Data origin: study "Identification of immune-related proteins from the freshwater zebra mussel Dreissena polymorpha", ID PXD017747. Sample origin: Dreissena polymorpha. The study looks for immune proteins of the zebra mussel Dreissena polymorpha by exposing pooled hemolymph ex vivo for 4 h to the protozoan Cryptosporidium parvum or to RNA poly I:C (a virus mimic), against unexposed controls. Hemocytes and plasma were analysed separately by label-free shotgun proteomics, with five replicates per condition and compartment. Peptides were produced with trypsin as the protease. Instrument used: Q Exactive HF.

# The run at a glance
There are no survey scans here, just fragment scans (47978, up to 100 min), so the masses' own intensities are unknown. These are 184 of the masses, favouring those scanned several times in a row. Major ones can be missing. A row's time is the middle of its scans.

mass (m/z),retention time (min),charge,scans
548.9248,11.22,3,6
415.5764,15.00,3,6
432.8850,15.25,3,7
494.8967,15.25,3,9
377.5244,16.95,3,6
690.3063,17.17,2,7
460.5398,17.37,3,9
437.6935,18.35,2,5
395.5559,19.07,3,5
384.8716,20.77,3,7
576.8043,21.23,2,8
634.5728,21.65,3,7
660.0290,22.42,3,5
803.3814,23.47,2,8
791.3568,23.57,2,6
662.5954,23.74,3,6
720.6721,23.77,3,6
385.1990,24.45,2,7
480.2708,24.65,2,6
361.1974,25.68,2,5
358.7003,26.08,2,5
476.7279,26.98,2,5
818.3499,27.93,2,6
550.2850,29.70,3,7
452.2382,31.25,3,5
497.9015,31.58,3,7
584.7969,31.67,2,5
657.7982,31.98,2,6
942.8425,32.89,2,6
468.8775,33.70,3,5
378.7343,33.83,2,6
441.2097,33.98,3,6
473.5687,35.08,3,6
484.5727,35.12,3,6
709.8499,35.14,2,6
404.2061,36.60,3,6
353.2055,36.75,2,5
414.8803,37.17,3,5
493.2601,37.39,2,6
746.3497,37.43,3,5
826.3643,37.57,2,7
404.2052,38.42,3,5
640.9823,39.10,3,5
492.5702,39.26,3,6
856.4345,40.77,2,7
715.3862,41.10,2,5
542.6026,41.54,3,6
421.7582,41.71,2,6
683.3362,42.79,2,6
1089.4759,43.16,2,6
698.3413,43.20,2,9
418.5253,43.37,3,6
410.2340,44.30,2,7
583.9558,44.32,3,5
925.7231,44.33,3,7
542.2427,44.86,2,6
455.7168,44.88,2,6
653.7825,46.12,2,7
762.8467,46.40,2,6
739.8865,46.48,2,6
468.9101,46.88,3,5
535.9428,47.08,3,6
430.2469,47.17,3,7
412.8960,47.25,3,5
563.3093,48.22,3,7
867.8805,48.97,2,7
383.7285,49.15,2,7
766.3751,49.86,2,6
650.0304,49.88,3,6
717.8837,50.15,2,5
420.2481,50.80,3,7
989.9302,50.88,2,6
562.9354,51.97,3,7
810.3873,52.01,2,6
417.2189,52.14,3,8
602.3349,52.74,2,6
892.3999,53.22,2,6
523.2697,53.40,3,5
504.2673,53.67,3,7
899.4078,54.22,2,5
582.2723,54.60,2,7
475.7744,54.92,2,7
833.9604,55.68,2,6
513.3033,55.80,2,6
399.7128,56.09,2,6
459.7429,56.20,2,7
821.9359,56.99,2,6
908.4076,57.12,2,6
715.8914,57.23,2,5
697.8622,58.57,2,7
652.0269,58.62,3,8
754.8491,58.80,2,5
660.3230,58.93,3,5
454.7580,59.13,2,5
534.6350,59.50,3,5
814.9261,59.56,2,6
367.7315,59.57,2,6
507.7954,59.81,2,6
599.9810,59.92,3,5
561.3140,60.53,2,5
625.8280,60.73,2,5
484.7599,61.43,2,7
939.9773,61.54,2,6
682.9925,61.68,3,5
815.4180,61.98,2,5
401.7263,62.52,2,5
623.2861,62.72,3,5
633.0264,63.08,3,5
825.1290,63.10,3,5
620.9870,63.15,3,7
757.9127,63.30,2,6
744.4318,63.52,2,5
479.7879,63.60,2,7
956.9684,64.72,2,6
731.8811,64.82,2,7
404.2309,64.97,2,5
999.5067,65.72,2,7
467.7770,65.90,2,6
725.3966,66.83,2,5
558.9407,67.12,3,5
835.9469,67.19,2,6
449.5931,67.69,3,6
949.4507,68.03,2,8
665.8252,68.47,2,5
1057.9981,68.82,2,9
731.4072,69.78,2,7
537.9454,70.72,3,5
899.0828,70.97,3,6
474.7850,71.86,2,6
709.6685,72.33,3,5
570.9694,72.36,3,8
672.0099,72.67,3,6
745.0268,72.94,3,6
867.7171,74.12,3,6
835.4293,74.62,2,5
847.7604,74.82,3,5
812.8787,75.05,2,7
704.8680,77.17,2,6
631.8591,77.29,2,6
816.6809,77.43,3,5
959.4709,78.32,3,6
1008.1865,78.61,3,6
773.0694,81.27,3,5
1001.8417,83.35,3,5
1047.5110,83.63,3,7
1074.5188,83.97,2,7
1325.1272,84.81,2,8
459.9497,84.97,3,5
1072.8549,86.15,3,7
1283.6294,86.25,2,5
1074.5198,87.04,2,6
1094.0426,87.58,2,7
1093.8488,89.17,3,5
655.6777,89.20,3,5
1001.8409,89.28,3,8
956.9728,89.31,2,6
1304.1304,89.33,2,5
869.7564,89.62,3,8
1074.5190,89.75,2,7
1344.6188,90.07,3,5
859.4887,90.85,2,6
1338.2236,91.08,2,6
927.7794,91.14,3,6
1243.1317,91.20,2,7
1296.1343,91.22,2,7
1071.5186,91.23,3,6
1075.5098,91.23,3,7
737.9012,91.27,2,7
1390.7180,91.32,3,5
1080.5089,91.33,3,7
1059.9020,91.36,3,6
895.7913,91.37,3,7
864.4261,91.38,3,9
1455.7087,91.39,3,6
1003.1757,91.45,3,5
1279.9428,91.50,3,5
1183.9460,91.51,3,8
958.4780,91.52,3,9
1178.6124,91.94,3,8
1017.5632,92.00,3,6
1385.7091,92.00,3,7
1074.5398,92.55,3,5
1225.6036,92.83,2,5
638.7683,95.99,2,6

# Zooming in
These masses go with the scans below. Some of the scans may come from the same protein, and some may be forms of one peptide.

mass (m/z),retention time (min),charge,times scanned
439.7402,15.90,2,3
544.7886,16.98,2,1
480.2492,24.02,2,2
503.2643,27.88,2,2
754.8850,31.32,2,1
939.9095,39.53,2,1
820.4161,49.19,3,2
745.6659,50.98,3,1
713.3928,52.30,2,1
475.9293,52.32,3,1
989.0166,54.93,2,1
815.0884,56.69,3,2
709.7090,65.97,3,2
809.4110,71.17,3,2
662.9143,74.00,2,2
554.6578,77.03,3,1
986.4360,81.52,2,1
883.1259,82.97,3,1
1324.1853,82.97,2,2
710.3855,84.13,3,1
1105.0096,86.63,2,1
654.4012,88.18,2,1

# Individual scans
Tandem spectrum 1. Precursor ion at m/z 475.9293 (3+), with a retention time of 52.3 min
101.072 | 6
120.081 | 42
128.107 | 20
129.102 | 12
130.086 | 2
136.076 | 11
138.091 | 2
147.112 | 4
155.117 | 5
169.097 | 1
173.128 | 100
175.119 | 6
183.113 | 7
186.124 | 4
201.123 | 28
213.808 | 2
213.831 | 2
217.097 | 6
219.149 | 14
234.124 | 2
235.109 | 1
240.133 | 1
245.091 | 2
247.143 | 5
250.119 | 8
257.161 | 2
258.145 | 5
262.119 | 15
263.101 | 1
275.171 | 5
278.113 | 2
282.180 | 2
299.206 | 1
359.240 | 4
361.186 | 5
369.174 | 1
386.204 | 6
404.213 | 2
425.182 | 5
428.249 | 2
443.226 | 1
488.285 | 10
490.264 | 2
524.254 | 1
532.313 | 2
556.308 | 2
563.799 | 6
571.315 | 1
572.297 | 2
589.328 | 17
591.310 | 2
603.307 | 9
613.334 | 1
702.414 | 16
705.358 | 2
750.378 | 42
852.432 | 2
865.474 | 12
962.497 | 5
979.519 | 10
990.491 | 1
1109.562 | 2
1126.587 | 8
Hits:
  VTVFNYLGKEQK, probability 99%
From: NTR domain-containing protein (DPMN_187031, A0A9D4DN93)
Ions assigned: 173.13 -> a2, 120.08 -> immonium F, 201.12 -> b2, 589.33 -> y5, 702.41 -> y6, 262.12 -> int(FN), 219.15 -> int(VF-CO), 129.10 -> y1-H2O, 865.47 -> y7, 136.08 -> immonium Y, 979.52 -> y8, 1126.59 -> y9, 250.12 -> int(NY-CO), 183.11 -> b2-H2O, 386.20 -> y3-H2O, 563.80 -> y9 2+, 101.07 -> immonium Q, 275.17 -> y2, 258.15 -> y2-NH3, 425.18 -> int(FNY), 247.14 -> int(VF), 361.19 -> int(VFN), 962.50 -> y8-NH3, 147.11 -> y1, 186.12 -> int(GK), 532.31 -> y4, 257.16 -> y2-H2O, 130.09 -> y1-NH3, 138.09 -> y2 2+, 234.12 -> int(FN-CO), 282.18 -> b3-H2O, 490.26 -> y8 2+, 404.21 -> y3, 278.11 -> int(NY), 1109.56 -> y9-NH3, 572.30 -> y5-NH3, 428.25 -> int(LGKE), 571.32 -> y5-H2O, 299.21 -> int(LGK), 613.33 -> y10 2+, 443.23 -> int(GKEQ)

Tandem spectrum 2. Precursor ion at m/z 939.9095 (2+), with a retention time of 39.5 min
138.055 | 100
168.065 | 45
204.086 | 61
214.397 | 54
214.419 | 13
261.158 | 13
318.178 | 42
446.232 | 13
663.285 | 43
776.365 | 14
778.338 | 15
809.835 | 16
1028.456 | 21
Hits:
  IFNEM[+15.9949]EAHDLGC[+57.0215]GAGGGK, probability 90%
From: NTR domain-containing protein (DPMN_187031, A0A9D4DN93)
Ions assigned: 663.29 -> y8, 318.18 -> y4, 1028.46 -> y11, 809.84 -> b15 2+, 776.37 -> y9, 261.16 -> b2, 446.23 -> y6

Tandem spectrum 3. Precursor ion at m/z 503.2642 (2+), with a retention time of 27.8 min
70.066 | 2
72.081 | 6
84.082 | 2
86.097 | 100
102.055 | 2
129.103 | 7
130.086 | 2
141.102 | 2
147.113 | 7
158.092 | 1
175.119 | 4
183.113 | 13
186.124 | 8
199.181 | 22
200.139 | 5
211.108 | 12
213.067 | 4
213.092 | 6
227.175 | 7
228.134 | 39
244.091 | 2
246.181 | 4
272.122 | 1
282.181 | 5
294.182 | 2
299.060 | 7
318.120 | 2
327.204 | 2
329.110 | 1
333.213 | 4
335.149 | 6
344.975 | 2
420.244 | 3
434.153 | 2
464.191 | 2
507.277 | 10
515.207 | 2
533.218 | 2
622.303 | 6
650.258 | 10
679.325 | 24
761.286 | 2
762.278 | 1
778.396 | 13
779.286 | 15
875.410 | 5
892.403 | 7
Hits:
  LNVGDSSSVK, probability 99%
From: NTR domain-containing protein (DPMN_187031, A0A9D4DN93)
Ions assigned: 86.10 -> immonium L/I, 228.13 -> b2, 679.33 -> y7, 778.40 -> y8, 211.11 -> b2-NH3, 507.28 -> y5, 129.10 -> y1-H2O, 147.11 -> y1, 622.30 -> y6, 72.08 -> immonium V, 200.14 -> a2, 875.41 -> y9-NH3, 246.18 -> y2, 333.21 -> y3, 420.24 -> y4, 130.09 -> y1-NH3, 84.08 -> immonium K-NH3, 327.20 -> b3, 272.12 -> int(VGD)

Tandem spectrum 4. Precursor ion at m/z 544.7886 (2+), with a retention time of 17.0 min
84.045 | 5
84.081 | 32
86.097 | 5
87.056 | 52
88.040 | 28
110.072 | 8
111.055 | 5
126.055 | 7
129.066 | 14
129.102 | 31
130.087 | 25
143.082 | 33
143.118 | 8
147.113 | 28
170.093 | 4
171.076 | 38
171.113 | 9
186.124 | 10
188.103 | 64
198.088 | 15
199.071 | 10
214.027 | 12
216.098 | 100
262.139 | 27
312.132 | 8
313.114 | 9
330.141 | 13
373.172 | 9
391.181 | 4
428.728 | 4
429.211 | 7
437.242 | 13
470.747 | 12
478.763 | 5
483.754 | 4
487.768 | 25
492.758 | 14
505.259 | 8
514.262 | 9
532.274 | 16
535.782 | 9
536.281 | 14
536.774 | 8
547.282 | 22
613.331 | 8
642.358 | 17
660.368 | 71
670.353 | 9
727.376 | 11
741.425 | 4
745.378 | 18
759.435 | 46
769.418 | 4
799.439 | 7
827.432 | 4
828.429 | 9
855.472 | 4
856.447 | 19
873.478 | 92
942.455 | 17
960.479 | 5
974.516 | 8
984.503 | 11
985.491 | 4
Hits:
  NTNVLREDK, probability 99%
From: NTR domain-containing protein (DPMN_187031, A0A9D4DN93)
Ions assigned: 216.10 -> b2, 873.48 -> y7, 660.37 -> y5, 188.10 -> a2, 87.06 -> a1, 759.44 -> y6, 84.08 -> immonium K-NH3, 129.10 -> y1-H2O, 147.11 -> y1, 88.04 -> immonium D, 262.14 -> y2, 487.77 -> y8 2+, 130.09 -> y1-NH3, 547.28 -> y4, 856.45 -> y7-NH3, 642.36 -> y5-H2O, 942.46 -> b8, 198.09 -> b2-H2O, 437.24 -> y7 2+, 330.14 -> b3, 199.07 -> b2-NH3, 313.11 -> b3-NH3, 514.26 -> int(LRED), 373.17 -> y3-H2O, 535.78 -> precursor-H2O 2+, 312.13 -> b3-H2O, 974.52 -> y8, 429.21 -> b4, 799.44 -> a7, 478.76 -> y8-H2O 2+, 86.10 -> immonium L/I, 84.05 -> immonium E-H2O, 855.47 -> y7-H2O, 428.73 -> y7-NH3 2+, 741.43 -> y6-H2O, 827.43 -> b7, 391.18 -> y3

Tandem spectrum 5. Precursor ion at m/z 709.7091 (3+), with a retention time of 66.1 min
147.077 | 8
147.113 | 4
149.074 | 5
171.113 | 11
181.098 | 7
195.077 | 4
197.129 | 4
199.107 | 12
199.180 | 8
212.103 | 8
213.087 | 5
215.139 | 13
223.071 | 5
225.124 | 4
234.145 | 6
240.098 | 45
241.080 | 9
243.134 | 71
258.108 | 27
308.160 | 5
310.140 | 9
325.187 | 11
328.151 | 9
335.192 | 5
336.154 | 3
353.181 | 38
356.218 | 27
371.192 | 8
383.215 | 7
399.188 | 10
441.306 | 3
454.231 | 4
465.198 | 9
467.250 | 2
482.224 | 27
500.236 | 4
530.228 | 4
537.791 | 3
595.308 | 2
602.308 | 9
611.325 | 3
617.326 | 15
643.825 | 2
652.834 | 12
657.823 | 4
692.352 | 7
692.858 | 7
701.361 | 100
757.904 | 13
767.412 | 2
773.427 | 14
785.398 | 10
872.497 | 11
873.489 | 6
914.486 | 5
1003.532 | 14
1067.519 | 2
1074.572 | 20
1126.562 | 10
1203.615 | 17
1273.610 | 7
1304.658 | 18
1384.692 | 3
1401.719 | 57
Hits:
  EQLELIPTEAMVRPGQTSK, probability 99%
From: NTR domain-containing protein (DPMN_187031, A0A9D4DN93)
Ions assigned: 701.36 -> y13 2+, 243.13 -> int(LE), 1401.72 -> y13, 240.10 -> b2-H2O, 353.18 -> b3-H2O, 356.22 -> int(LEL), 258.11 -> b2, 482.22 -> b4-H2O, 1074.57 -> y10, 1304.66 -> y12, 1203.62 -> y11, 617.33 -> y6, 773.43 -> y7, 1003.53 -> y9, 215.14 -> int(LE-CO), 757.90 -> y14 2+, 199.11 -> int(PT), 652.83 -> y12 2+, 872.50 -> y8, 171.11 -> int(PT-CO), 399.19 -> int(PTEA), 310.14 -> int(PTE-H2O), 328.15 -> int(PTE), 241.08 -> b2-NH3, 602.31 -> y11 2+, 371.19 -> b3, 181.10 -> int(PT-H2O), 692.86 -> y13-H2O 2+ isotope, 692.35 -> y13-H2O 2+, 234.15 -> y2, 335.19 -> y3, 225.12 -> int(LE-H2O), 530.23 -> int(PTEAM), 500.24 -> b4, 147.11 -> y1, 537.79 -> y10 2+, 1384.69 -> y13-NH3, 595.31 -> b5-H2O, 643.83 -> y12-H2O 2+

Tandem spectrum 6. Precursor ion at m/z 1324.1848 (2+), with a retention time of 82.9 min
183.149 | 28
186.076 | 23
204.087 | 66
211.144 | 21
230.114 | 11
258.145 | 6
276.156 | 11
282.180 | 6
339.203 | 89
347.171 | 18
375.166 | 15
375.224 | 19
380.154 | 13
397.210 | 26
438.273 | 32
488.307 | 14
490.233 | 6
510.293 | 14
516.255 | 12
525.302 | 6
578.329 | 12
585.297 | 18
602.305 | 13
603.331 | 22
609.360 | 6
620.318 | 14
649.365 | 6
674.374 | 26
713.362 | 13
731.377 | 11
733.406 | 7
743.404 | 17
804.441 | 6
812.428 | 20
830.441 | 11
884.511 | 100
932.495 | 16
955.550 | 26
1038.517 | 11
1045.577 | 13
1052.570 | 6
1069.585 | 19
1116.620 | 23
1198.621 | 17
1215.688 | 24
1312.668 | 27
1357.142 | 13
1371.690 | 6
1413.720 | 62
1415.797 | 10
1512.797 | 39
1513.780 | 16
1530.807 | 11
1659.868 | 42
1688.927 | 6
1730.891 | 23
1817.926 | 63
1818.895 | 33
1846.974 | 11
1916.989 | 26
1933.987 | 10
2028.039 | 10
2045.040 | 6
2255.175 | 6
Hits:
  AGTYPIQVSAFVTNENAPIADIVEK, probability 99%
From: NTR domain-containing protein (DPMN_187031, A0A9D4DN93)
Ions assigned: 884.51 -> y8, 339.20 -> int(PIQ), 1817.93 -> y17, 1413.72 -> y13, 1659.87 -> y15, 1512.80 -> y14, 438.27 -> int(PIQV), 183.15 -> int(PI-CO), 1312.67 -> y12, 397.21 -> int(PIAD), 955.55 -> y9, 674.37 -> y6, 1916.99 -> y18, 1730.89 -> y16, 603.33 -> y5, 211.14 -> int(PI), 812.43 -> b8-H2O, 375.22 -> y3, 1069.59 -> y10, 585.30 -> b6-H2O, 1198.62 -> y11, 375.17 -> b4-H2O, 510.29 -> int(PIADI), 488.31 -> y4, 713.36 -> b7-H2O, 731.38 -> b7, 276.16 -> y2, 230.11 -> b3, 830.44 -> b8, 2028.04 -> b20-NH3, 1052.57 -> y10-NH3, 2045.04 -> b20, 2255.18 -> y21, 258.15 -> y2-H2O, 282.18 -> int(API), 609.36 -> int(PIADIV), 490.23 -> b5, 525.30 -> int(PIQVS)

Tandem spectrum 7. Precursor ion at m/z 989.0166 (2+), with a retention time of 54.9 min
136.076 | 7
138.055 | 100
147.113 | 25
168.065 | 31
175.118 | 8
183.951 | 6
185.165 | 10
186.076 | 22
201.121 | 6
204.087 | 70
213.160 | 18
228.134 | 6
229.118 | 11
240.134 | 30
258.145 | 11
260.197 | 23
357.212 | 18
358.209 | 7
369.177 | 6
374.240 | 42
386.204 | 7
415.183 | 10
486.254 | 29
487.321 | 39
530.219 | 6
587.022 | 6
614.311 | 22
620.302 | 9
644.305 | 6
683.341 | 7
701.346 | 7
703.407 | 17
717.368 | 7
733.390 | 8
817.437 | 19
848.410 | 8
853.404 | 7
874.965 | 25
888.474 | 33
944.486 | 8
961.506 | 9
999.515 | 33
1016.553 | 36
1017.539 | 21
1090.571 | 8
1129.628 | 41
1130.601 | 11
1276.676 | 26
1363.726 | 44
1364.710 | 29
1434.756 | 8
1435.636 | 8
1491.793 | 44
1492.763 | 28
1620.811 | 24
Hits:
  VEKEGASFIQANTDINIK, probability 99%
From: NTR domain-containing protein (DPMN_187031, A0A9D4DN93)
Ions assigned: 1491.79 -> y14, 1363.73 -> y12, 374.24 -> y3, 1129.63 -> y10, 487.32 -> y4, 1016.55 -> y9, 888.47 -> y8, 999.52 -> y9-NH3, 240.13 -> int(EK-H2O), 486.25 -> b4, 1276.68 -> y11, 874.97 -> y16 2+, 147.11 -> y1, 1620.81 -> y15, 260.20 -> y2, 614.31 -> b6, 817.44 -> y7, 357.21 -> b3, 703.41 -> y6, 229.12 -> b2, 258.15 -> int(EK), 961.51 -> b9, 848.41 -> b8, 944.49 -> b9-NH3, 1434.76 -> y13, 701.35 -> b7, 683.34 -> b7-H2O, 386.20 -> int(KEGA), 228.13 -> int(IN), 201.12 -> a2

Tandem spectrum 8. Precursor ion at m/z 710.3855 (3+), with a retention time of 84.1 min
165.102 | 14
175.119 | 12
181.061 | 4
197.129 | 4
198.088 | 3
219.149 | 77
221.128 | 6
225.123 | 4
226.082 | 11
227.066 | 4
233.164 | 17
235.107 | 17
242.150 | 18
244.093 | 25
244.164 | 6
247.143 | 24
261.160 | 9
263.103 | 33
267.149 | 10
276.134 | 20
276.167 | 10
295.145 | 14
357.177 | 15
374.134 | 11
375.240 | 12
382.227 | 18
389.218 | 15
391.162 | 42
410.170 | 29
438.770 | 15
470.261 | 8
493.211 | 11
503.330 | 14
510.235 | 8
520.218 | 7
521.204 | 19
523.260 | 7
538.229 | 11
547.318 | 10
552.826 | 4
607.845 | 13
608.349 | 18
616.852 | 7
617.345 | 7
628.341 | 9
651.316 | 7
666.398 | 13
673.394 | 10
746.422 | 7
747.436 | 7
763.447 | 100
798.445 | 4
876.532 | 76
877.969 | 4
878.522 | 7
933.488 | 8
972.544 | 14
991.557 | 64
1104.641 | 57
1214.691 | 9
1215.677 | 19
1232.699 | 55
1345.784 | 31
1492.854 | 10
Hits:
  VFQDFFIQLDLPYKVTR, probability 99%
From: NTR domain-containing protein (DPMN_187031, A0A9D4DN93)
Ions assigned: 763.45 -> y6, 219.15 -> a2, 876.53 -> y7, 991.56 -> y8, 1104.64 -> y9, 1232.70 -> y10, 391.16 -> int(FQD), 263.10 -> int(DF), 1345.78 -> y11, 410.17 -> int(DFF), 244.09 -> int(QD), 247.14 -> b2, 276.13 -> int(FQ), 1215.68 -> y10-NH3, 242.15 -> int(IQ), 382.23 -> y6 2+, 608.35 -> y10-H2O 2+ isotope, 233.16 -> int(FI-CO), 235.11 -> int(DF-CO), 357.18 -> int(QLD), 389.22 -> int(FIQ), 438.77 -> y7 2+, 503.33 -> y4, 295.15 -> int(FF), 607.85 -> y10-H2O 2+, 666.40 -> y5, 175.12 -> y1, 375.24 -> y3, 538.23 -> int(FQDF), 267.15 -> int(FF-CO), 673.39 -> y11 2+, 276.17 -> y2, 1492.85 -> y12, 1214.69 -> y10-H2O, 261.16 -> int(FI), 628.34 -> y15 3+, 470.26 -> int(IQLD), 933.49 -> y15-NH3 2+, 616.85 -> y10 2+, 746.42 -> y6-NH3, 552.83 -> y9 2+, 877.97 -> b14 2+

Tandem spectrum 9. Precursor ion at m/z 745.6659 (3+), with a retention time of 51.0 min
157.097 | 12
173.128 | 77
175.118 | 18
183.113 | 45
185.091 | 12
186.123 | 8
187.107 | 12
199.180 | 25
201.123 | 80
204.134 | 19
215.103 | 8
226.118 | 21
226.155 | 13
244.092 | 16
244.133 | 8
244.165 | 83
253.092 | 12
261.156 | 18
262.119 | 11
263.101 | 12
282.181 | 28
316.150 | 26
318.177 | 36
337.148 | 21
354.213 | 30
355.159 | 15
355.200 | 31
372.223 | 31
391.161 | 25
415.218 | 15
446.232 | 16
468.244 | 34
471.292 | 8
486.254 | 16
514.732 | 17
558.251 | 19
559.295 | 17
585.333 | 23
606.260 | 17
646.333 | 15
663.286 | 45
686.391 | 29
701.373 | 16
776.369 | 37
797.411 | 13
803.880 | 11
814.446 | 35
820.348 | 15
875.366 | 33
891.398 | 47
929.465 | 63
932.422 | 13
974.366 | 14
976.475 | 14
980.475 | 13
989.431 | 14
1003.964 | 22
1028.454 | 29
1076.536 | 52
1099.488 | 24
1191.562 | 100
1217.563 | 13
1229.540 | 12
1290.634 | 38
Against scan 2, the neutral mass is about 356.17 Da heavier. Recurring here: scan 2's y4, y6, y8, y9 and y11.
Hits:
  EDKIFNEMEAHDLGC[+57.0215]GAGGGK, probability 99%
From: NTR domain-containing protein (DPMN_187031, A0A9D4DN93)
Ions assigned: 891.40 -> y10, 663.29 -> y8, 776.37 -> y9, 318.18 -> y4, 468.24 -> b4-H2O, 875.37 -> y17 2+, 1028.45 -> y11, 391.16 -> int(FNE), 1099.49 -> y12, 204.13 -> y2, 261.16 -> y3, 514.73 -> y11 2+, 606.26 -> y7, 486.25 -> b4, 446.23 -> y6, 355.16 -> b3-H2O, 989.43 -> b8-H2O, 187.11 -> y2-NH3, 244.13 -> y3-NH3, 186.12 -> y2-H2O

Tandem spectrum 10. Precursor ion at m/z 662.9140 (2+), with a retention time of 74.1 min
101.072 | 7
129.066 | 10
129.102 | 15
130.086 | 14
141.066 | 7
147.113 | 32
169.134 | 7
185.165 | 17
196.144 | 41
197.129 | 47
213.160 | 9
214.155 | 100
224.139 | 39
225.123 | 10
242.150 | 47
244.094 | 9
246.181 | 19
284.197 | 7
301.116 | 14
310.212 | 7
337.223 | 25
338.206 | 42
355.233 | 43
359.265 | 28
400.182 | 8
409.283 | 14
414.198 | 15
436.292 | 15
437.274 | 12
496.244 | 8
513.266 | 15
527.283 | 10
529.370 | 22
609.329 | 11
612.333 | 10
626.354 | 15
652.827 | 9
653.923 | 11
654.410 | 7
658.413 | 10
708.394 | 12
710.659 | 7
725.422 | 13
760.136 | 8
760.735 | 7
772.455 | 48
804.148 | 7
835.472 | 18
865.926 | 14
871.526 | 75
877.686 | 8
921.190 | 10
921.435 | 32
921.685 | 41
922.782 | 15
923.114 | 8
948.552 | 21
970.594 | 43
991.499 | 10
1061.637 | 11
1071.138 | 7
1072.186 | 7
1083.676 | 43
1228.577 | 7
Hits:
  QLLVVNEGILVK, probability 99%
From: NTR domain-containing protein (DPMN_187031, A0A9D4DN93)
Ions assigned: 214.16 -> a2, 871.53 -> y8, 772.46 -> y7, 242.15 -> b2, 1083.68 -> y10, 970.59 -> y9, 355.23 -> b3, 338.21 -> b3-NH3, 224.14 -> b2-H2O, 147.11 -> y1, 359.27 -> y3, 337.22 -> b3-H2O, 529.37 -> y5, 948.55 -> b9-H2O, 246.18 -> y2, 835.47 -> b8-H2O, 185.17 -> int(LV-CO), 414.20 -> int(NEGI), 436.29 -> b4-H2O, 129.10 -> y1-H2O, 301.12 -> int(NEG), 130.09 -> y1-NH3, 437.27 -> b4-NH3, 1061.64 -> b10-H2O, 225.12 -> b2-NH3, 658.41 -> y6, 213.16 -> int(LV), 244.09 -> int(NE), 400.18 -> int(VNEG), 284.20 -> int(GIL), 101.07 -> a1

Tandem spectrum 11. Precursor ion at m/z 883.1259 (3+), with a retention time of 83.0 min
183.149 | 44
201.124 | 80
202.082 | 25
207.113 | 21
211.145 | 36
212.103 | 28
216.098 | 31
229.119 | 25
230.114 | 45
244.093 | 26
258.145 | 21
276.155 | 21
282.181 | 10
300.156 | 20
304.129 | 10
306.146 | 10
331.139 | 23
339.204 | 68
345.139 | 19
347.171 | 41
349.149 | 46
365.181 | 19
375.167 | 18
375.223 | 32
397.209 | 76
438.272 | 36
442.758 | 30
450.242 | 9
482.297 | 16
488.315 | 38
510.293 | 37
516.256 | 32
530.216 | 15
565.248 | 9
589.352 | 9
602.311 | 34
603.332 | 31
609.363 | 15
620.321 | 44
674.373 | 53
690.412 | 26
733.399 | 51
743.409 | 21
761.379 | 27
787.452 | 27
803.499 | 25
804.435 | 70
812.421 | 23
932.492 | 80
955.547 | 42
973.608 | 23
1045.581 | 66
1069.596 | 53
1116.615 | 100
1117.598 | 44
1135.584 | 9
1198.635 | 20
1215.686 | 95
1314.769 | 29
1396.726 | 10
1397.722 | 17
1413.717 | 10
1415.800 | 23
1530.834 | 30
Same neutral mass as scan 6, at another charge and at about the same time. Recurring here: that scan's y3, y4, y5, y6, y9, y10, y11 and y13.
Hits:
  AGTYPIQVSAFVTNENAPIADIVEK, probability 99%
From: NTR domain-containing protein (DPMN_187031, A0A9D4DN93)
Ions assigned: 397.21 -> int(PIAD), 339.20 -> int(PIQ), 674.37 -> y6, 1069.60 -> y10, 230.11 -> b3, 955.55 -> y9, 488.32 -> y4, 510.29 -> int(PIADI), 438.27 -> int(PIQV), 375.22 -> y3, 603.33 -> y5, 442.76 -> y8 2+, 212.10 -> b3-H2O, 787.45 -> y7, 812.42 -> b8-H2O, 258.15 -> y2-H2O, 276.16 -> y2, 1198.64 -> y11, 300.16 -> int(IAD), 345.14 -> int(TNE), 375.17 -> b4-H2O, 609.36 -> int(PIADIV), 282.18 -> int(API), 1413.72 -> y13, 306.15 -> int(SAF), 1135.58 -> b11

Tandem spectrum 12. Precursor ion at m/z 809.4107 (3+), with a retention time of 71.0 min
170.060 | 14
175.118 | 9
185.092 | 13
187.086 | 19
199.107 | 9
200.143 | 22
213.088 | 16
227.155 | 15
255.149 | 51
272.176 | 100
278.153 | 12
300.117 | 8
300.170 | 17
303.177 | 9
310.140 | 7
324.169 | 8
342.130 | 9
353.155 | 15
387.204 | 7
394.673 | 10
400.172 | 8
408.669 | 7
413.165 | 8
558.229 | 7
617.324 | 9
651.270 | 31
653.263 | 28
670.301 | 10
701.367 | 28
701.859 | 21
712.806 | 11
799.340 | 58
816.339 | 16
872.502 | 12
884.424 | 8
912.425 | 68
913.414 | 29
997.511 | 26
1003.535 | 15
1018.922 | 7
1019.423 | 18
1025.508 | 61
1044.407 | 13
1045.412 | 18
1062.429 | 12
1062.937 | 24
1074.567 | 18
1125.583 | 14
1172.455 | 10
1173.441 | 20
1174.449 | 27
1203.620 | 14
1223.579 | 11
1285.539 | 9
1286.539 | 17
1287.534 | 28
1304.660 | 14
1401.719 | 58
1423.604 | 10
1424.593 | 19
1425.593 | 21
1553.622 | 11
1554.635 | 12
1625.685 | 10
Against scan 5, this peptide measures about 299.10 Da heavier. Shared peaks include scan 5's y6, y8, y9, y10, y11, y12, y13 and y13 2+. Shifted by that mass: scan 5's b3 to 670.30 (b5 here), b4 to 799.34 (b6 here).
Hits:
  C[+39.9949]REQLELIPTEAMVRPGQTSK, probability 70%
From: NTR domain-containing protein (DPMN_187031, A0A9D4DN93), if the peptide is right
Ions assigned: 912.43 -> b7, 1025.51 -> b8, 799.34 -> b6, 1401.72 -> y13, 653.26 -> b5-NH3, 701.37 -> y13 2+, 997.51 -> a8, 1074.57 -> y10, 1003.54 -> y9, 1203.62 -> y11, 1304.66 -> y12, 872.50 -> y8, 670.30 -> b5, 617.32 -> y6, 884.42 -> a7, 400.17 -> b6 2+, 300.12 -> b2

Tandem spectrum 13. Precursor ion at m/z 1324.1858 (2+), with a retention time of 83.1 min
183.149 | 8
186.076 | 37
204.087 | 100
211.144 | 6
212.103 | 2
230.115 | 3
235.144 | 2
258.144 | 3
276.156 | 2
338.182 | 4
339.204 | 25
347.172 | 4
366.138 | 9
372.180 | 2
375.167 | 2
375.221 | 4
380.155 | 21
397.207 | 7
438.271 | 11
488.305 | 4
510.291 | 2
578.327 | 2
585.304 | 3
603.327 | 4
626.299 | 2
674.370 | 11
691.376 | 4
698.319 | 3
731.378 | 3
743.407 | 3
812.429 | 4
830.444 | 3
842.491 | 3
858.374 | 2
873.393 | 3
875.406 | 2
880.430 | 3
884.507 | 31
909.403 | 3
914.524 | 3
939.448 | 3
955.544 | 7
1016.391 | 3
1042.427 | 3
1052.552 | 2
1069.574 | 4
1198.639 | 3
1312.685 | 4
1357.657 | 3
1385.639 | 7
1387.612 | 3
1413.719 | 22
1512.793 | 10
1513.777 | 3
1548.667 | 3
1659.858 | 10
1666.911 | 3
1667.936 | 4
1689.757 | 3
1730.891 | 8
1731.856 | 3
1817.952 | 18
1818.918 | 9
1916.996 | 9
The same neutral mass as scan 11, in a different charge state and at about the same time. Recurring here: scan 11's y3, y4, y5, y6, y9, y10, y11 and y13.
Hits:
  AGTYPIQVSAFVTNENAPIADIVEK, probability 99%
From: NTR domain-containing protein (DPMN_187031, A0A9D4DN93)
Ions assigned: 884.51 -> y8, 339.20 -> int(PIQ), 1413.72 -> y13, 1817.95 -> y17, 674.37 -> y6, 438.27 -> int(PIQV), 1512.79 -> y14, 1659.86 -> y15, 1917.00 -> y18, 1730.89 -> y16, 955.54 -> y9, 397.21 -> int(PIAD), 1312.69 -> y12, 603.33 -> y5, 1069.57 -> y10, 375.22 -> y3, 488.31 -> y4, 812.43 -> b8-H2O, 830.44 -> b8, 1198.64 -> y11, 731.38 -> b7, 585.30 -> b6-H2O, 258.14 -> y2-H2O, 230.12 -> b3, 276.16 -> y2, 1052.55 -> y10-NH3, 375.17 -> b4-H2O, 212.10 -> b3-H2O, 510.29 -> int(PIADI)

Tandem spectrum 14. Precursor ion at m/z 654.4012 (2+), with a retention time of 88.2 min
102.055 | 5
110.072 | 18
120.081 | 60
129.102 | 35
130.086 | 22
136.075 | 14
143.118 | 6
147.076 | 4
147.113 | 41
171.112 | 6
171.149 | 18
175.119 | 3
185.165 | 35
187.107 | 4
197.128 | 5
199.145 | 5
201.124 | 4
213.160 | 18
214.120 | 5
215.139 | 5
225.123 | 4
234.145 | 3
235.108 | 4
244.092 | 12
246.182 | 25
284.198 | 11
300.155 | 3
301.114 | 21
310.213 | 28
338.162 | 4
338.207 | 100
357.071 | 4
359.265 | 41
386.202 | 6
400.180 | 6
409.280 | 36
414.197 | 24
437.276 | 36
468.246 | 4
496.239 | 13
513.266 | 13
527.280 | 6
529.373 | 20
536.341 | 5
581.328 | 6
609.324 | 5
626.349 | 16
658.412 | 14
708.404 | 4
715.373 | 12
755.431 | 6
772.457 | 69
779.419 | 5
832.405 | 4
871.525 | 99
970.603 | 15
Compared with scan 10, this peptide measures about 17.03 Da lighter. Recurring here: that scan's y1, y2, y3, y5, y6, y7, y8 and y9. Shifted by that mass: scan 10's b2 to 225.12, b3 to 338.21.
Hits:
  [-17.0265]-QLLVVNEGILVK, probability 99%
From: NTR domain-containing protein (DPMN_187031, A0A9D4DN93)
Ions assigned: 338.21 -> b3, 871.53 -> y8, 772.46 -> y7, 147.11 -> y1, 359.27 -> y3, 409.28 -> a4, 437.28 -> b4, 129.10 -> y1-H2O, 185.17 -> int(LV-CO), 310.21 -> a3, 246.18 -> y2, 414.20 -> int(NEGI), 130.09 -> y1-NH3, 301.11 -> int(NEG), 529.37 -> y5, 171.15 -> int(VV-CO), 213.16 -> int(LV), 970.60 -> y9, 658.41 -> y6, 244.09 -> int(NE), 284.20 -> int(GIL), 755.43 -> y7-NH3, 400.18 -> int(VNEG), 143.12 -> int(GI-CO), 171.11 -> int(GI), 536.34 -> b5, 197.13 -> a2, 102.06 -> immonium E, 214.12 -> int(VN), 199.15 -> int(VV), 225.12 -> b2, 300.16 -> int(EGI)

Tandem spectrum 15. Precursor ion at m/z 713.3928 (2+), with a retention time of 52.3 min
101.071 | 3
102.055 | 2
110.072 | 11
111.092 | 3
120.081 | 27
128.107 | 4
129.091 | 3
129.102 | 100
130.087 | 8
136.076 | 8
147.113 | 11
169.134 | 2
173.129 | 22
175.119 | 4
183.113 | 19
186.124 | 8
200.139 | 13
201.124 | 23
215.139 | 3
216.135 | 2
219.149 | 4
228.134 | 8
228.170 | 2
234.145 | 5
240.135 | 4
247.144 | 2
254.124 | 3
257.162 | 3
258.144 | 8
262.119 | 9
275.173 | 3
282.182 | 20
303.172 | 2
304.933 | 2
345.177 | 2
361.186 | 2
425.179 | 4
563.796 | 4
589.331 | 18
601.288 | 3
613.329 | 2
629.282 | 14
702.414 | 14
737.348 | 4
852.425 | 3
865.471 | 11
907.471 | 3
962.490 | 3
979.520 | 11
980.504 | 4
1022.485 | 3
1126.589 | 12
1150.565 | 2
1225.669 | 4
Same neutral mass as scan 1, in a different charge state and at about the same time. Recurring here: scan 1's y2, y5, y6, y7, y8, y9, y9 2+ and y10 2+.
Hits:
  VTVFNYLGKEQK, probability 99%
From: NTR domain-containing protein (DPMN_187031, A0A9D4DN93)
Ions assigned: 129.10 -> y1-H2O, 120.08 -> immonium F, 201.12 -> b2, 173.13 -> a2, 282.18 -> b3-H2O, 183.11 -> b2-H2O, 589.33 -> y5, 702.41 -> y6, 1126.59 -> y9, 147.11 -> y1, 865.47 -> y7, 979.52 -> y8, 262.12 -> int(FN), 130.09 -> y1-NH3, 186.12 -> int(GK), 258.14 -> y2-NH3, 136.08 -> immonium Y, 219.15 -> int(VF-CO), 563.80 -> y9 2+, 1225.67 -> y10, 425.18 -> int(FNY), 275.17 -> y2, 962.49 -> y8-NH3, 101.07 -> immonium Q, 257.16 -> y2-H2O, 613.33 -> y10 2+, 247.14 -> int(VF), 102.06 -> immonium E, 361.19 -> int(VFN)

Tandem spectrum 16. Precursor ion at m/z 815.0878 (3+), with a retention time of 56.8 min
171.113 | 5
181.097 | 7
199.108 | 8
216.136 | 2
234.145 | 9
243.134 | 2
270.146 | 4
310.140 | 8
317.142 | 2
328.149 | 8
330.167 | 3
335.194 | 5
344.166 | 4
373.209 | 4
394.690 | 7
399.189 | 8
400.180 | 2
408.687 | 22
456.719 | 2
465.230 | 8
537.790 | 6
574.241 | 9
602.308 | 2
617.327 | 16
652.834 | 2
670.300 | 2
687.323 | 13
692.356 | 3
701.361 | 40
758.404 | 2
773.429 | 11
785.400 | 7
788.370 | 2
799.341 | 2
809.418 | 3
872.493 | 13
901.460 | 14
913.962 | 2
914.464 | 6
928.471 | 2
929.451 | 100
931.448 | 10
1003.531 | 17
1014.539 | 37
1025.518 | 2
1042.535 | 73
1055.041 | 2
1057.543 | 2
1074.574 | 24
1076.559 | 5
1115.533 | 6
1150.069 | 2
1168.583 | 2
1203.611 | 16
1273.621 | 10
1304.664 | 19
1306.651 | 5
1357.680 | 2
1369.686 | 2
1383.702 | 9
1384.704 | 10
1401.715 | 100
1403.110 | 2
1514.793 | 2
Compared with scan 5, this peptide measures about 316.14 Da heavier. The peaks in common include that scan's y10, y10 2+, y11, y11 2+, y12, y12 2+, y13 and y13 2+. Shifted by that mass: scan 5's b2 to 574.24 (b4 here), b3 to 687.32 (b5 here).
Hits:
  C[+57.0215]REQLELIPTEAMVRPGQTSK, probability 99%
From: NTR domain-containing protein (DPMN_187031, A0A9D4DN93)
Ions assigned: 929.45 -> b7, 1401.72 -> y13, 1042.54 -> b8, 701.36 -> y13 2+, 1014.54 -> a8, 1074.57 -> y10, 408.69 -> b6 2+, 1304.66 -> y12, 1003.53 -> y9, 617.33 -> y6, 1203.61 -> y11, 901.46 -> a7, 687.32 -> b5, 872.49 -> y8, 773.43 -> y7, 1384.70 -> y13-NH3, 574.24 -> b4, 234.15 -> y2, 1383.70 -> y13-H2O, 310.14 -> int(PTE-H2O), 399.19 -> int(PTEA), 199.11 -> int(PT), 465.23 -> b7 2+, 328.15 -> int(PTE), 181.10 -> int(PT-H2O), 537.79 -> y10 2+, 171.11 -> int(PT-CO), 335.19 -> y3, 344.17 -> b5 2+, 692.36 -> y13-H2O 2+, 809.42 -> precursor-NH3 3+, 1369.69 -> b11, 1057.54 -> y10-NH3, 602.31 -> y11 2+, 652.83 -> y12 2+, 243.13 -> int(LE), 456.72 -> b7-NH3 2+, 1514.79 -> y14, 670.30 -> b5-NH3, 1025.52 -> b8-NH3, 400.18 -> b6-NH3 2+, 216.14 -> y2-H2O, 799.34 -> b6-NH3, 913.96 -> b15 2+, 1055.04 -> b18 2+, 317.14 -> b2

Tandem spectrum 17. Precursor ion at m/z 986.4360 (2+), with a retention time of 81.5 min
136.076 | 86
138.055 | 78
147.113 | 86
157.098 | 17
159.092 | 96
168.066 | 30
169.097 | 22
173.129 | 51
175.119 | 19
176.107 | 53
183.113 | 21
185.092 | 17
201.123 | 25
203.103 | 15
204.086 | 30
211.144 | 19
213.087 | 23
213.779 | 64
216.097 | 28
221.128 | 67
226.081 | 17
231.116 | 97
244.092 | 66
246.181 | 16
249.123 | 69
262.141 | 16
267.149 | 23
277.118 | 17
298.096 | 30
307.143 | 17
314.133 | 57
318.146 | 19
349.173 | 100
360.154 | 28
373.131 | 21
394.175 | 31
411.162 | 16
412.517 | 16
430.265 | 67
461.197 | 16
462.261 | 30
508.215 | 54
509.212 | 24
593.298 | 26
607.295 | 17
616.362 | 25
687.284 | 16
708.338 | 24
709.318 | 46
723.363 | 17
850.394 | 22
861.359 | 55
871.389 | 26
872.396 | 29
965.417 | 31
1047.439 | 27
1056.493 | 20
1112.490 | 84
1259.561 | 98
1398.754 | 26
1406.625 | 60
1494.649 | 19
Hits:
  FTETSFFFDEQMISDK, probability 99%
From: NTR domain-containing protein (DPMN_187031, A0A9D4DN93)
Ions assigned: 349.17 -> y3, 1259.56 -> y10, 231.12 -> b2-H2O, 147.11 -> y1, 1112.49 -> y9, 249.12 -> b2, 221.13 -> a2, 1406.63 -> y11, 965.42 -> y8, 462.26 -> y4, 360.15 -> b3-H2O, 593.30 -> y5, 850.39 -> y7, 461.20 -> b4-H2O, 262.14 -> y2

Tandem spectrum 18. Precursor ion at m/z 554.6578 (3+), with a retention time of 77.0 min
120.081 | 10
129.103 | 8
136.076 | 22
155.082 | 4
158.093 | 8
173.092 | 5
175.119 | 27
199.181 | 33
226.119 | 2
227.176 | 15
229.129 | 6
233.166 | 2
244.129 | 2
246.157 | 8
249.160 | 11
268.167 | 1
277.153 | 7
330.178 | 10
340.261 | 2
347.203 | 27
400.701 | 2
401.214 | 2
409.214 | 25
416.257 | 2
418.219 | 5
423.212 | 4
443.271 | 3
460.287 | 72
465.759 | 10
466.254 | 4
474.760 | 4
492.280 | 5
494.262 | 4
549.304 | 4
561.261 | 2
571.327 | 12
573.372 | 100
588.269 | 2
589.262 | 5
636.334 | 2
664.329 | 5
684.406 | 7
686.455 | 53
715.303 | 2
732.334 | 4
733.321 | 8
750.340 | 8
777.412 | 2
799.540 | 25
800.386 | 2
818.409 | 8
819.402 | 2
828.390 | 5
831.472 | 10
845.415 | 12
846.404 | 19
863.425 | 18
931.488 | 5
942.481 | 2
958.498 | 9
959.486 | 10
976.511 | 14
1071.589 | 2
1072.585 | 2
Hits:
  QADKYSGILILITAR, probability 99%
From: NTR domain-containing protein (DPMN_187031, A0A9D4DN93)
Ions assigned: 573.37 -> y5, 460.29 -> y4, 686.46 -> y6, 199.18 -> int(IL-CO), 347.20 -> y3, 175.12 -> y1, 799.54 -> y7, 136.08 -> immonium Y, 846.40 -> b8-NH3, 863.43 -> b8, 227.18 -> int(IL), 976.51 -> b9, 845.42 -> b8-H2O, 959.49 -> b9-NH3, 330.18 -> y3-NH3, 958.50 -> b9-H2O, 733.32 -> b7-NH3, 750.34 -> b7, 246.16 -> y2, 158.09 -> y1-NH3, 229.13 -> y2-NH3, 589.26 -> b5-NH3, 173.09 -> int(TA), 155.08 -> int(TA-H2O), 423.21 -> b8-H2O 2+, 732.33 -> b7-H2O, 1072.59 -> b10-H2O isotope, 340.26 -> int(ILI), 244.13 -> int(DK), 1071.59 -> b10-H2O

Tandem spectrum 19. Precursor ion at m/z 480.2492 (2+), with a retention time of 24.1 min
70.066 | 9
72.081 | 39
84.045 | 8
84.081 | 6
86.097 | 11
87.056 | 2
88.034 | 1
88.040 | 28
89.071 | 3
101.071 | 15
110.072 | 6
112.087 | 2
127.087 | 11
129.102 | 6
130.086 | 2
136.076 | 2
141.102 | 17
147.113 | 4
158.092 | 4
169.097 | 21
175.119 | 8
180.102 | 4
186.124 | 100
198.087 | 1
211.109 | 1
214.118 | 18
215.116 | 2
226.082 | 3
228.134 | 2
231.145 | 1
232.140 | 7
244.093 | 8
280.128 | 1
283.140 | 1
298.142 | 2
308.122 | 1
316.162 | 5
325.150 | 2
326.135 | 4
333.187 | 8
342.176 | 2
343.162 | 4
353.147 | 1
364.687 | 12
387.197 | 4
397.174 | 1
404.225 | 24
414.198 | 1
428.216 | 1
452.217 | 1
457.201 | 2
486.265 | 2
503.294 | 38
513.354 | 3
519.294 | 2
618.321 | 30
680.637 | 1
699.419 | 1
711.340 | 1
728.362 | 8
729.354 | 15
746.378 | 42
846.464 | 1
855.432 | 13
Hits:
  NVQDVATGR, probability 99%
From: NTR domain-containing protein (DPMN_187031, A0A9D4DN93)
Ions assigned: 186.12 -> a2, 746.38 -> y7, 72.08 -> immonium V, 503.29 -> y5, 618.32 -> y6, 88.04 -> immonium D, 404.23 -> y4, 214.12 -> b2, 101.07 -> immonium Q, 729.35 -> y7-NH3, 364.69 -> y7-H2O 2+, 84.05 -> immonium Q-NH3, 728.36 -> b7, 175.12 -> y1, 333.19 -> y3, 244.09 -> int(QD), 232.14 -> y2, 316.16 -> y3-NH3, 158.09 -> y1-NH3, 343.16 -> int(VQD), 387.20 -> y4-NH3, 342.18 -> b3, 87.06 -> a1, 325.15 -> b3-NH3, 228.13 -> int(VQ), 112.09 -> immonium R-NH3, 215.12 -> y2-NH3, 486.27 -> y5-NH3, 457.20 -> b4, 414.20 -> int(QDVA)

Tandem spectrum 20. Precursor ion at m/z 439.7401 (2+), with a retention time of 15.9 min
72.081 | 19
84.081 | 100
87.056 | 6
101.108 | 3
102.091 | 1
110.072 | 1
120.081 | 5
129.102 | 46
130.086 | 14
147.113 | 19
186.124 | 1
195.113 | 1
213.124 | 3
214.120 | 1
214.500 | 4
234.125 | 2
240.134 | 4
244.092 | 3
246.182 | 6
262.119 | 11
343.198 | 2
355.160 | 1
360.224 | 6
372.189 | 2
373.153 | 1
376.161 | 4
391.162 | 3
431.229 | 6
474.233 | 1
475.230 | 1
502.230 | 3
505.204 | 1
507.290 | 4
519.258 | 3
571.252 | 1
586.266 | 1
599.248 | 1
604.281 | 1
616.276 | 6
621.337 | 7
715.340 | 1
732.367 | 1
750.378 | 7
Hits:
  KENFNVK, probability 99%
From: NTR domain-containing protein (DPMN_187031, A0A9D4DN93)
Ions assigned: 84.08 -> immonium K-NH3, 129.10 -> y1-H2O, 147.11 -> y1, 72.08 -> immonium V, 130.09 -> y1-NH3, 750.38 -> y6, 621.34 -> y5, 87.06 -> immonium N, 246.18 -> y2, 431.23 -> precursor-NH3 2+, 616.28 -> b5-NH3, 360.22 -> y3, 120.08 -> immonium F, 376.16 -> int(NFN), 240.13 -> b2-H2O, 507.29 -> y4, 502.23 -> b4-NH3, 519.26 -> b4, 391.16 -> int(ENF), 101.11 -> a1, 372.19 -> b3, 343.20 -> y3-NH3, 732.37 -> b6, 373.15 -> int(ENF-H2O), 355.16 -> b3-NH3, 475.23 -> int(NFNV), 715.34 -> b6-NH3, 505.20 -> int(ENFN)

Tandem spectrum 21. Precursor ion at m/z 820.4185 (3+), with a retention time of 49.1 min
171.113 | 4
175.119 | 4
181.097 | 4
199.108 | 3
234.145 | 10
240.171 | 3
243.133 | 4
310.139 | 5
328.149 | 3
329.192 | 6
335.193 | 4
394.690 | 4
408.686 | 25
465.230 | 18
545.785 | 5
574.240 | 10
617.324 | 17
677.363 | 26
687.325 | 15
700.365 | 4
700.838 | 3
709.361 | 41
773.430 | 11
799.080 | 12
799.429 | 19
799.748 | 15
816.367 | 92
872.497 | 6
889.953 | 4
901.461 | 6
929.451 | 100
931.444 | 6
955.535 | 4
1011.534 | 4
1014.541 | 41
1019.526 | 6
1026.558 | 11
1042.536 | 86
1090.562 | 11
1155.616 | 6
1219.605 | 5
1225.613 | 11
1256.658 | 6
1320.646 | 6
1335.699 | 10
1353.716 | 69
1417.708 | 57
Relative to scan 16, this peptide measures about 15.99 Da heavier. Recurring here: scan 16's b7, b7 2+, b8, y2, y3, y6, y7 and y8. Shifted by that mass, divided by the ion's charge: that scan's y9 to 1019.53, y10 to 1090.56, y10 2+ to 545.79, y11 to 1219.61, y12 to 1320.65.
Hits:
  C[+57.0215]REQLELIPTEAM[+15.9949]VRPGQTSK, probability 99%
From: NTR domain-containing protein (DPMN_187031, A0A9D4DN93)
Ions assigned: 929.45 -> b7, 816.37 -> b6, 1042.54 -> b8, 1353.72 -> y13-CH4SO, 1417.71 -> y13, 709.36 -> y13 2+, 1014.54 -> a8, 677.36 -> y13-CH4SO 2+, 408.69 -> b6 2+, 465.23 -> b7 2+, 617.32 -> y6, 687.33 -> b5, 799.08 -> precursor-CH4SO 3+, 773.43 -> y7, 1090.56 -> y10, 574.24 -> b4, 234.15 -> y2, 1256.66 -> y12-CH4SO, 1320.65 -> y12, 872.50 -> y8, 1155.62 -> y11-CH4SO, 1019.53 -> y9, 901.46 -> a7, 310.14 -> int(PTE-H2O), 1219.61 -> y11, 545.79 -> y10 2+, 243.13 -> int(LE), 171.11 -> int(PT-CO), 955.54 -> y9-CH4SO, 335.19 -> y3, 181.10 -> int(PT-H2O), 700.84 -> y13-NH3 2+, 199.11 -> int(PT), 328.15 -> int(PTE)

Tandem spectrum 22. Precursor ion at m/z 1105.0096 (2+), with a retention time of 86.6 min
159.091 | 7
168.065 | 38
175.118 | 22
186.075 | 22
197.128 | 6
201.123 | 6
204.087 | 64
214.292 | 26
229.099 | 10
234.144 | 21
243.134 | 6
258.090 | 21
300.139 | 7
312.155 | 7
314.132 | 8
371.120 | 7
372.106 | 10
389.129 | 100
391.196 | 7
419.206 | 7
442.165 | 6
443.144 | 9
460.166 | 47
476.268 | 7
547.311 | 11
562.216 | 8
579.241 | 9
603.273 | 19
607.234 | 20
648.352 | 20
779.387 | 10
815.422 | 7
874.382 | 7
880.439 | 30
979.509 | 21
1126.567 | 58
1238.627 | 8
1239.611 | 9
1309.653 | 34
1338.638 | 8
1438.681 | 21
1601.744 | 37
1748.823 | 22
Hits:
  C[+57.0215]PMAFYEAC[+57.0215]VVTMTAELSK selected as M+1, probability 90%
From: NTR domain-containing protein (DPMN_187031, A0A9D4DN93)
Ions assigned: 389.13 -> b3, 460.17 -> b4, 1601.74 -> y14, 1309.65 -> y12, 880.44 -> y8, 1748.82 -> y15, 234.14 -> y2, 258.09 -> b2, 979.51 -> y9, 1438.68 -> y13, 648.35 -> y6, 607.23 -> b5, 547.31 -> y5, 229.10 -> int(PM), 779.39 -> y7, 579.24 -> a5, 476.27 -> y4, 300.14 -> int(PMA), 371.12 -> b3-H2O, 243.13 -> int(EL), 201.12 -> int(VT)

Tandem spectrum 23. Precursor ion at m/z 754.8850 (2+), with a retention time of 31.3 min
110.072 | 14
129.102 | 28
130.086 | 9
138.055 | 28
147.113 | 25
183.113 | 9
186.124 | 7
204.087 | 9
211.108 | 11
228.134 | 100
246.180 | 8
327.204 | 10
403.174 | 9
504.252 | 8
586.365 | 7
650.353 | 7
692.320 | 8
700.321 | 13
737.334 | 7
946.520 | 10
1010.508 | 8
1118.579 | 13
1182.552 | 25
Against scan 3, the neutral mass is about 503.24 Da heavier. The peaks in common include scan 3's b2, b3, y1 and y2. Moved by the same mass: scan 3's y5 to 1010.51 (y9 here), y7 to 1182.55 (y11 here).
Hits:
  LNVGDSSSVKM[+15.9949]EVK, probability 90%
From: NTR domain-containing protein (DPMN_187031, A0A9D4DN93)
Ions assigned: 228.13 -> b2, 129.10 -> y1-H2O, 147.11 -> y1, 1182.55 -> y11, 211.11 -> b2-NH3, 327.20 -> b3, 946.52 -> y9-CH4SO, 130.09 -> y1-NH3, 504.25 -> y4-H2O, 246.18 -> y2, 1010.51 -> y9, 650.35 -> y5

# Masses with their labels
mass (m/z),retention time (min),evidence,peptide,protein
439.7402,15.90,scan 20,KENFNVK,NTR domain-containing protein (A0A9D4DN93)
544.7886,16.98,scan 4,NTNVLREDK,NTR domain-containing protein (A0A9D4DN93)
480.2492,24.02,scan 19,NVQDVATGR,NTR domain-containing protein (A0A9D4DN93)
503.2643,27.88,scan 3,LNVGDSSSVK,NTR domain-containing protein (A0A9D4DN93)
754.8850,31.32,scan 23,LNVGDSSSVKM[+15.9949]EVK,NTR domain-containing protein (A0A9D4DN93)
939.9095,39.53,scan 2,IFNEM[+15.9949]EAHDLGC[+57.0215]GAGGGK,NTR domain-containing protein (A0A9D4DN93)
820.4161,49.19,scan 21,C[+57.0215]REQLELIPTEAM[+15.9949]VRPGQTSK,NTR domain-containing protein (A0A9D4DN93)
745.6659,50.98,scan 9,EDKIFNEMEAHDLGC[+57.0215]GAGGGK,NTR domain-containing protein (A0A9D4DN93)
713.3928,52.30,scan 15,VTVFNYLGKEQK,NTR domain-containing protein (A0A9D4DN93)
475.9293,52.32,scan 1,VTVFNYLGKEQK,NTR domain-containing protein (A0A9D4DN93)
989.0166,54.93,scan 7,VEKEGASFIQANTDINIK,NTR domain-containing protein (A0A9D4DN93)
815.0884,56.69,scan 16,C[+57.0215]REQLELIPTEAMVRPGQTSK,NTR domain-containing protein (A0A9D4DN93)
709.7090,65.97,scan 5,EQLELIPTEAMVRPGQTSK,NTR domain-containing protein (A0A9D4DN93)
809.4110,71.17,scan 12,C[+39.9949]REQLELIPTEAMVRPGQTSK (uncertain),"NTR domain-containing protein (A0A9D4DN93), if the peptide is right"
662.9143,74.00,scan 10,QLLVVNEGILVK,NTR domain-containing protein (A0A9D4DN93)
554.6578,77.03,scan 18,QADKYSGILILITAR,NTR domain-containing protein (A0A9D4DN93)
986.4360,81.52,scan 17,FTETSFFFDEQMISDK,NTR domain-containing protein (A0A9D4DN93)
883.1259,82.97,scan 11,AGTYPIQVSAFVTNENAPIADIVEK,NTR domain-containing protein (A0A9D4DN93)
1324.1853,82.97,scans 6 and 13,AGTYPIQVSAFVTNENAPIADIVEK,NTR domain-containing protein (A0A9D4DN93)
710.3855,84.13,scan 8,VFQDFFIQLDLPYKVTR,NTR domain-containing protein (A0A9D4DN93)
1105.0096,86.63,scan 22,C[+57.0215]PMAFYEAC[+57.0215]VVTMTAELSK selected as M+1,NTR domain-containing protein (A0A9D4DN93)
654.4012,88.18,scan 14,[-17.0265]-QLLVVNEGILVK,NTR domain-containing protein (A0A9D4DN93)

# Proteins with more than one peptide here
- Scans 1, 2, 3, 4, 5, 6, 7, 8, 9, 10, 11, 13, 14, 15, 16, 17, 18, 19, 20, 21, 22 and 23: 17 peptides of NTR domain-containing protein (DPMN_187031, A0A9D4DN93). These scans cover residues 245-277, 333-353, 378-404, 513-540, 569-584, 622-657, 702-738 and 766-779 of its 1534 residues. Scan 12 may belong here too.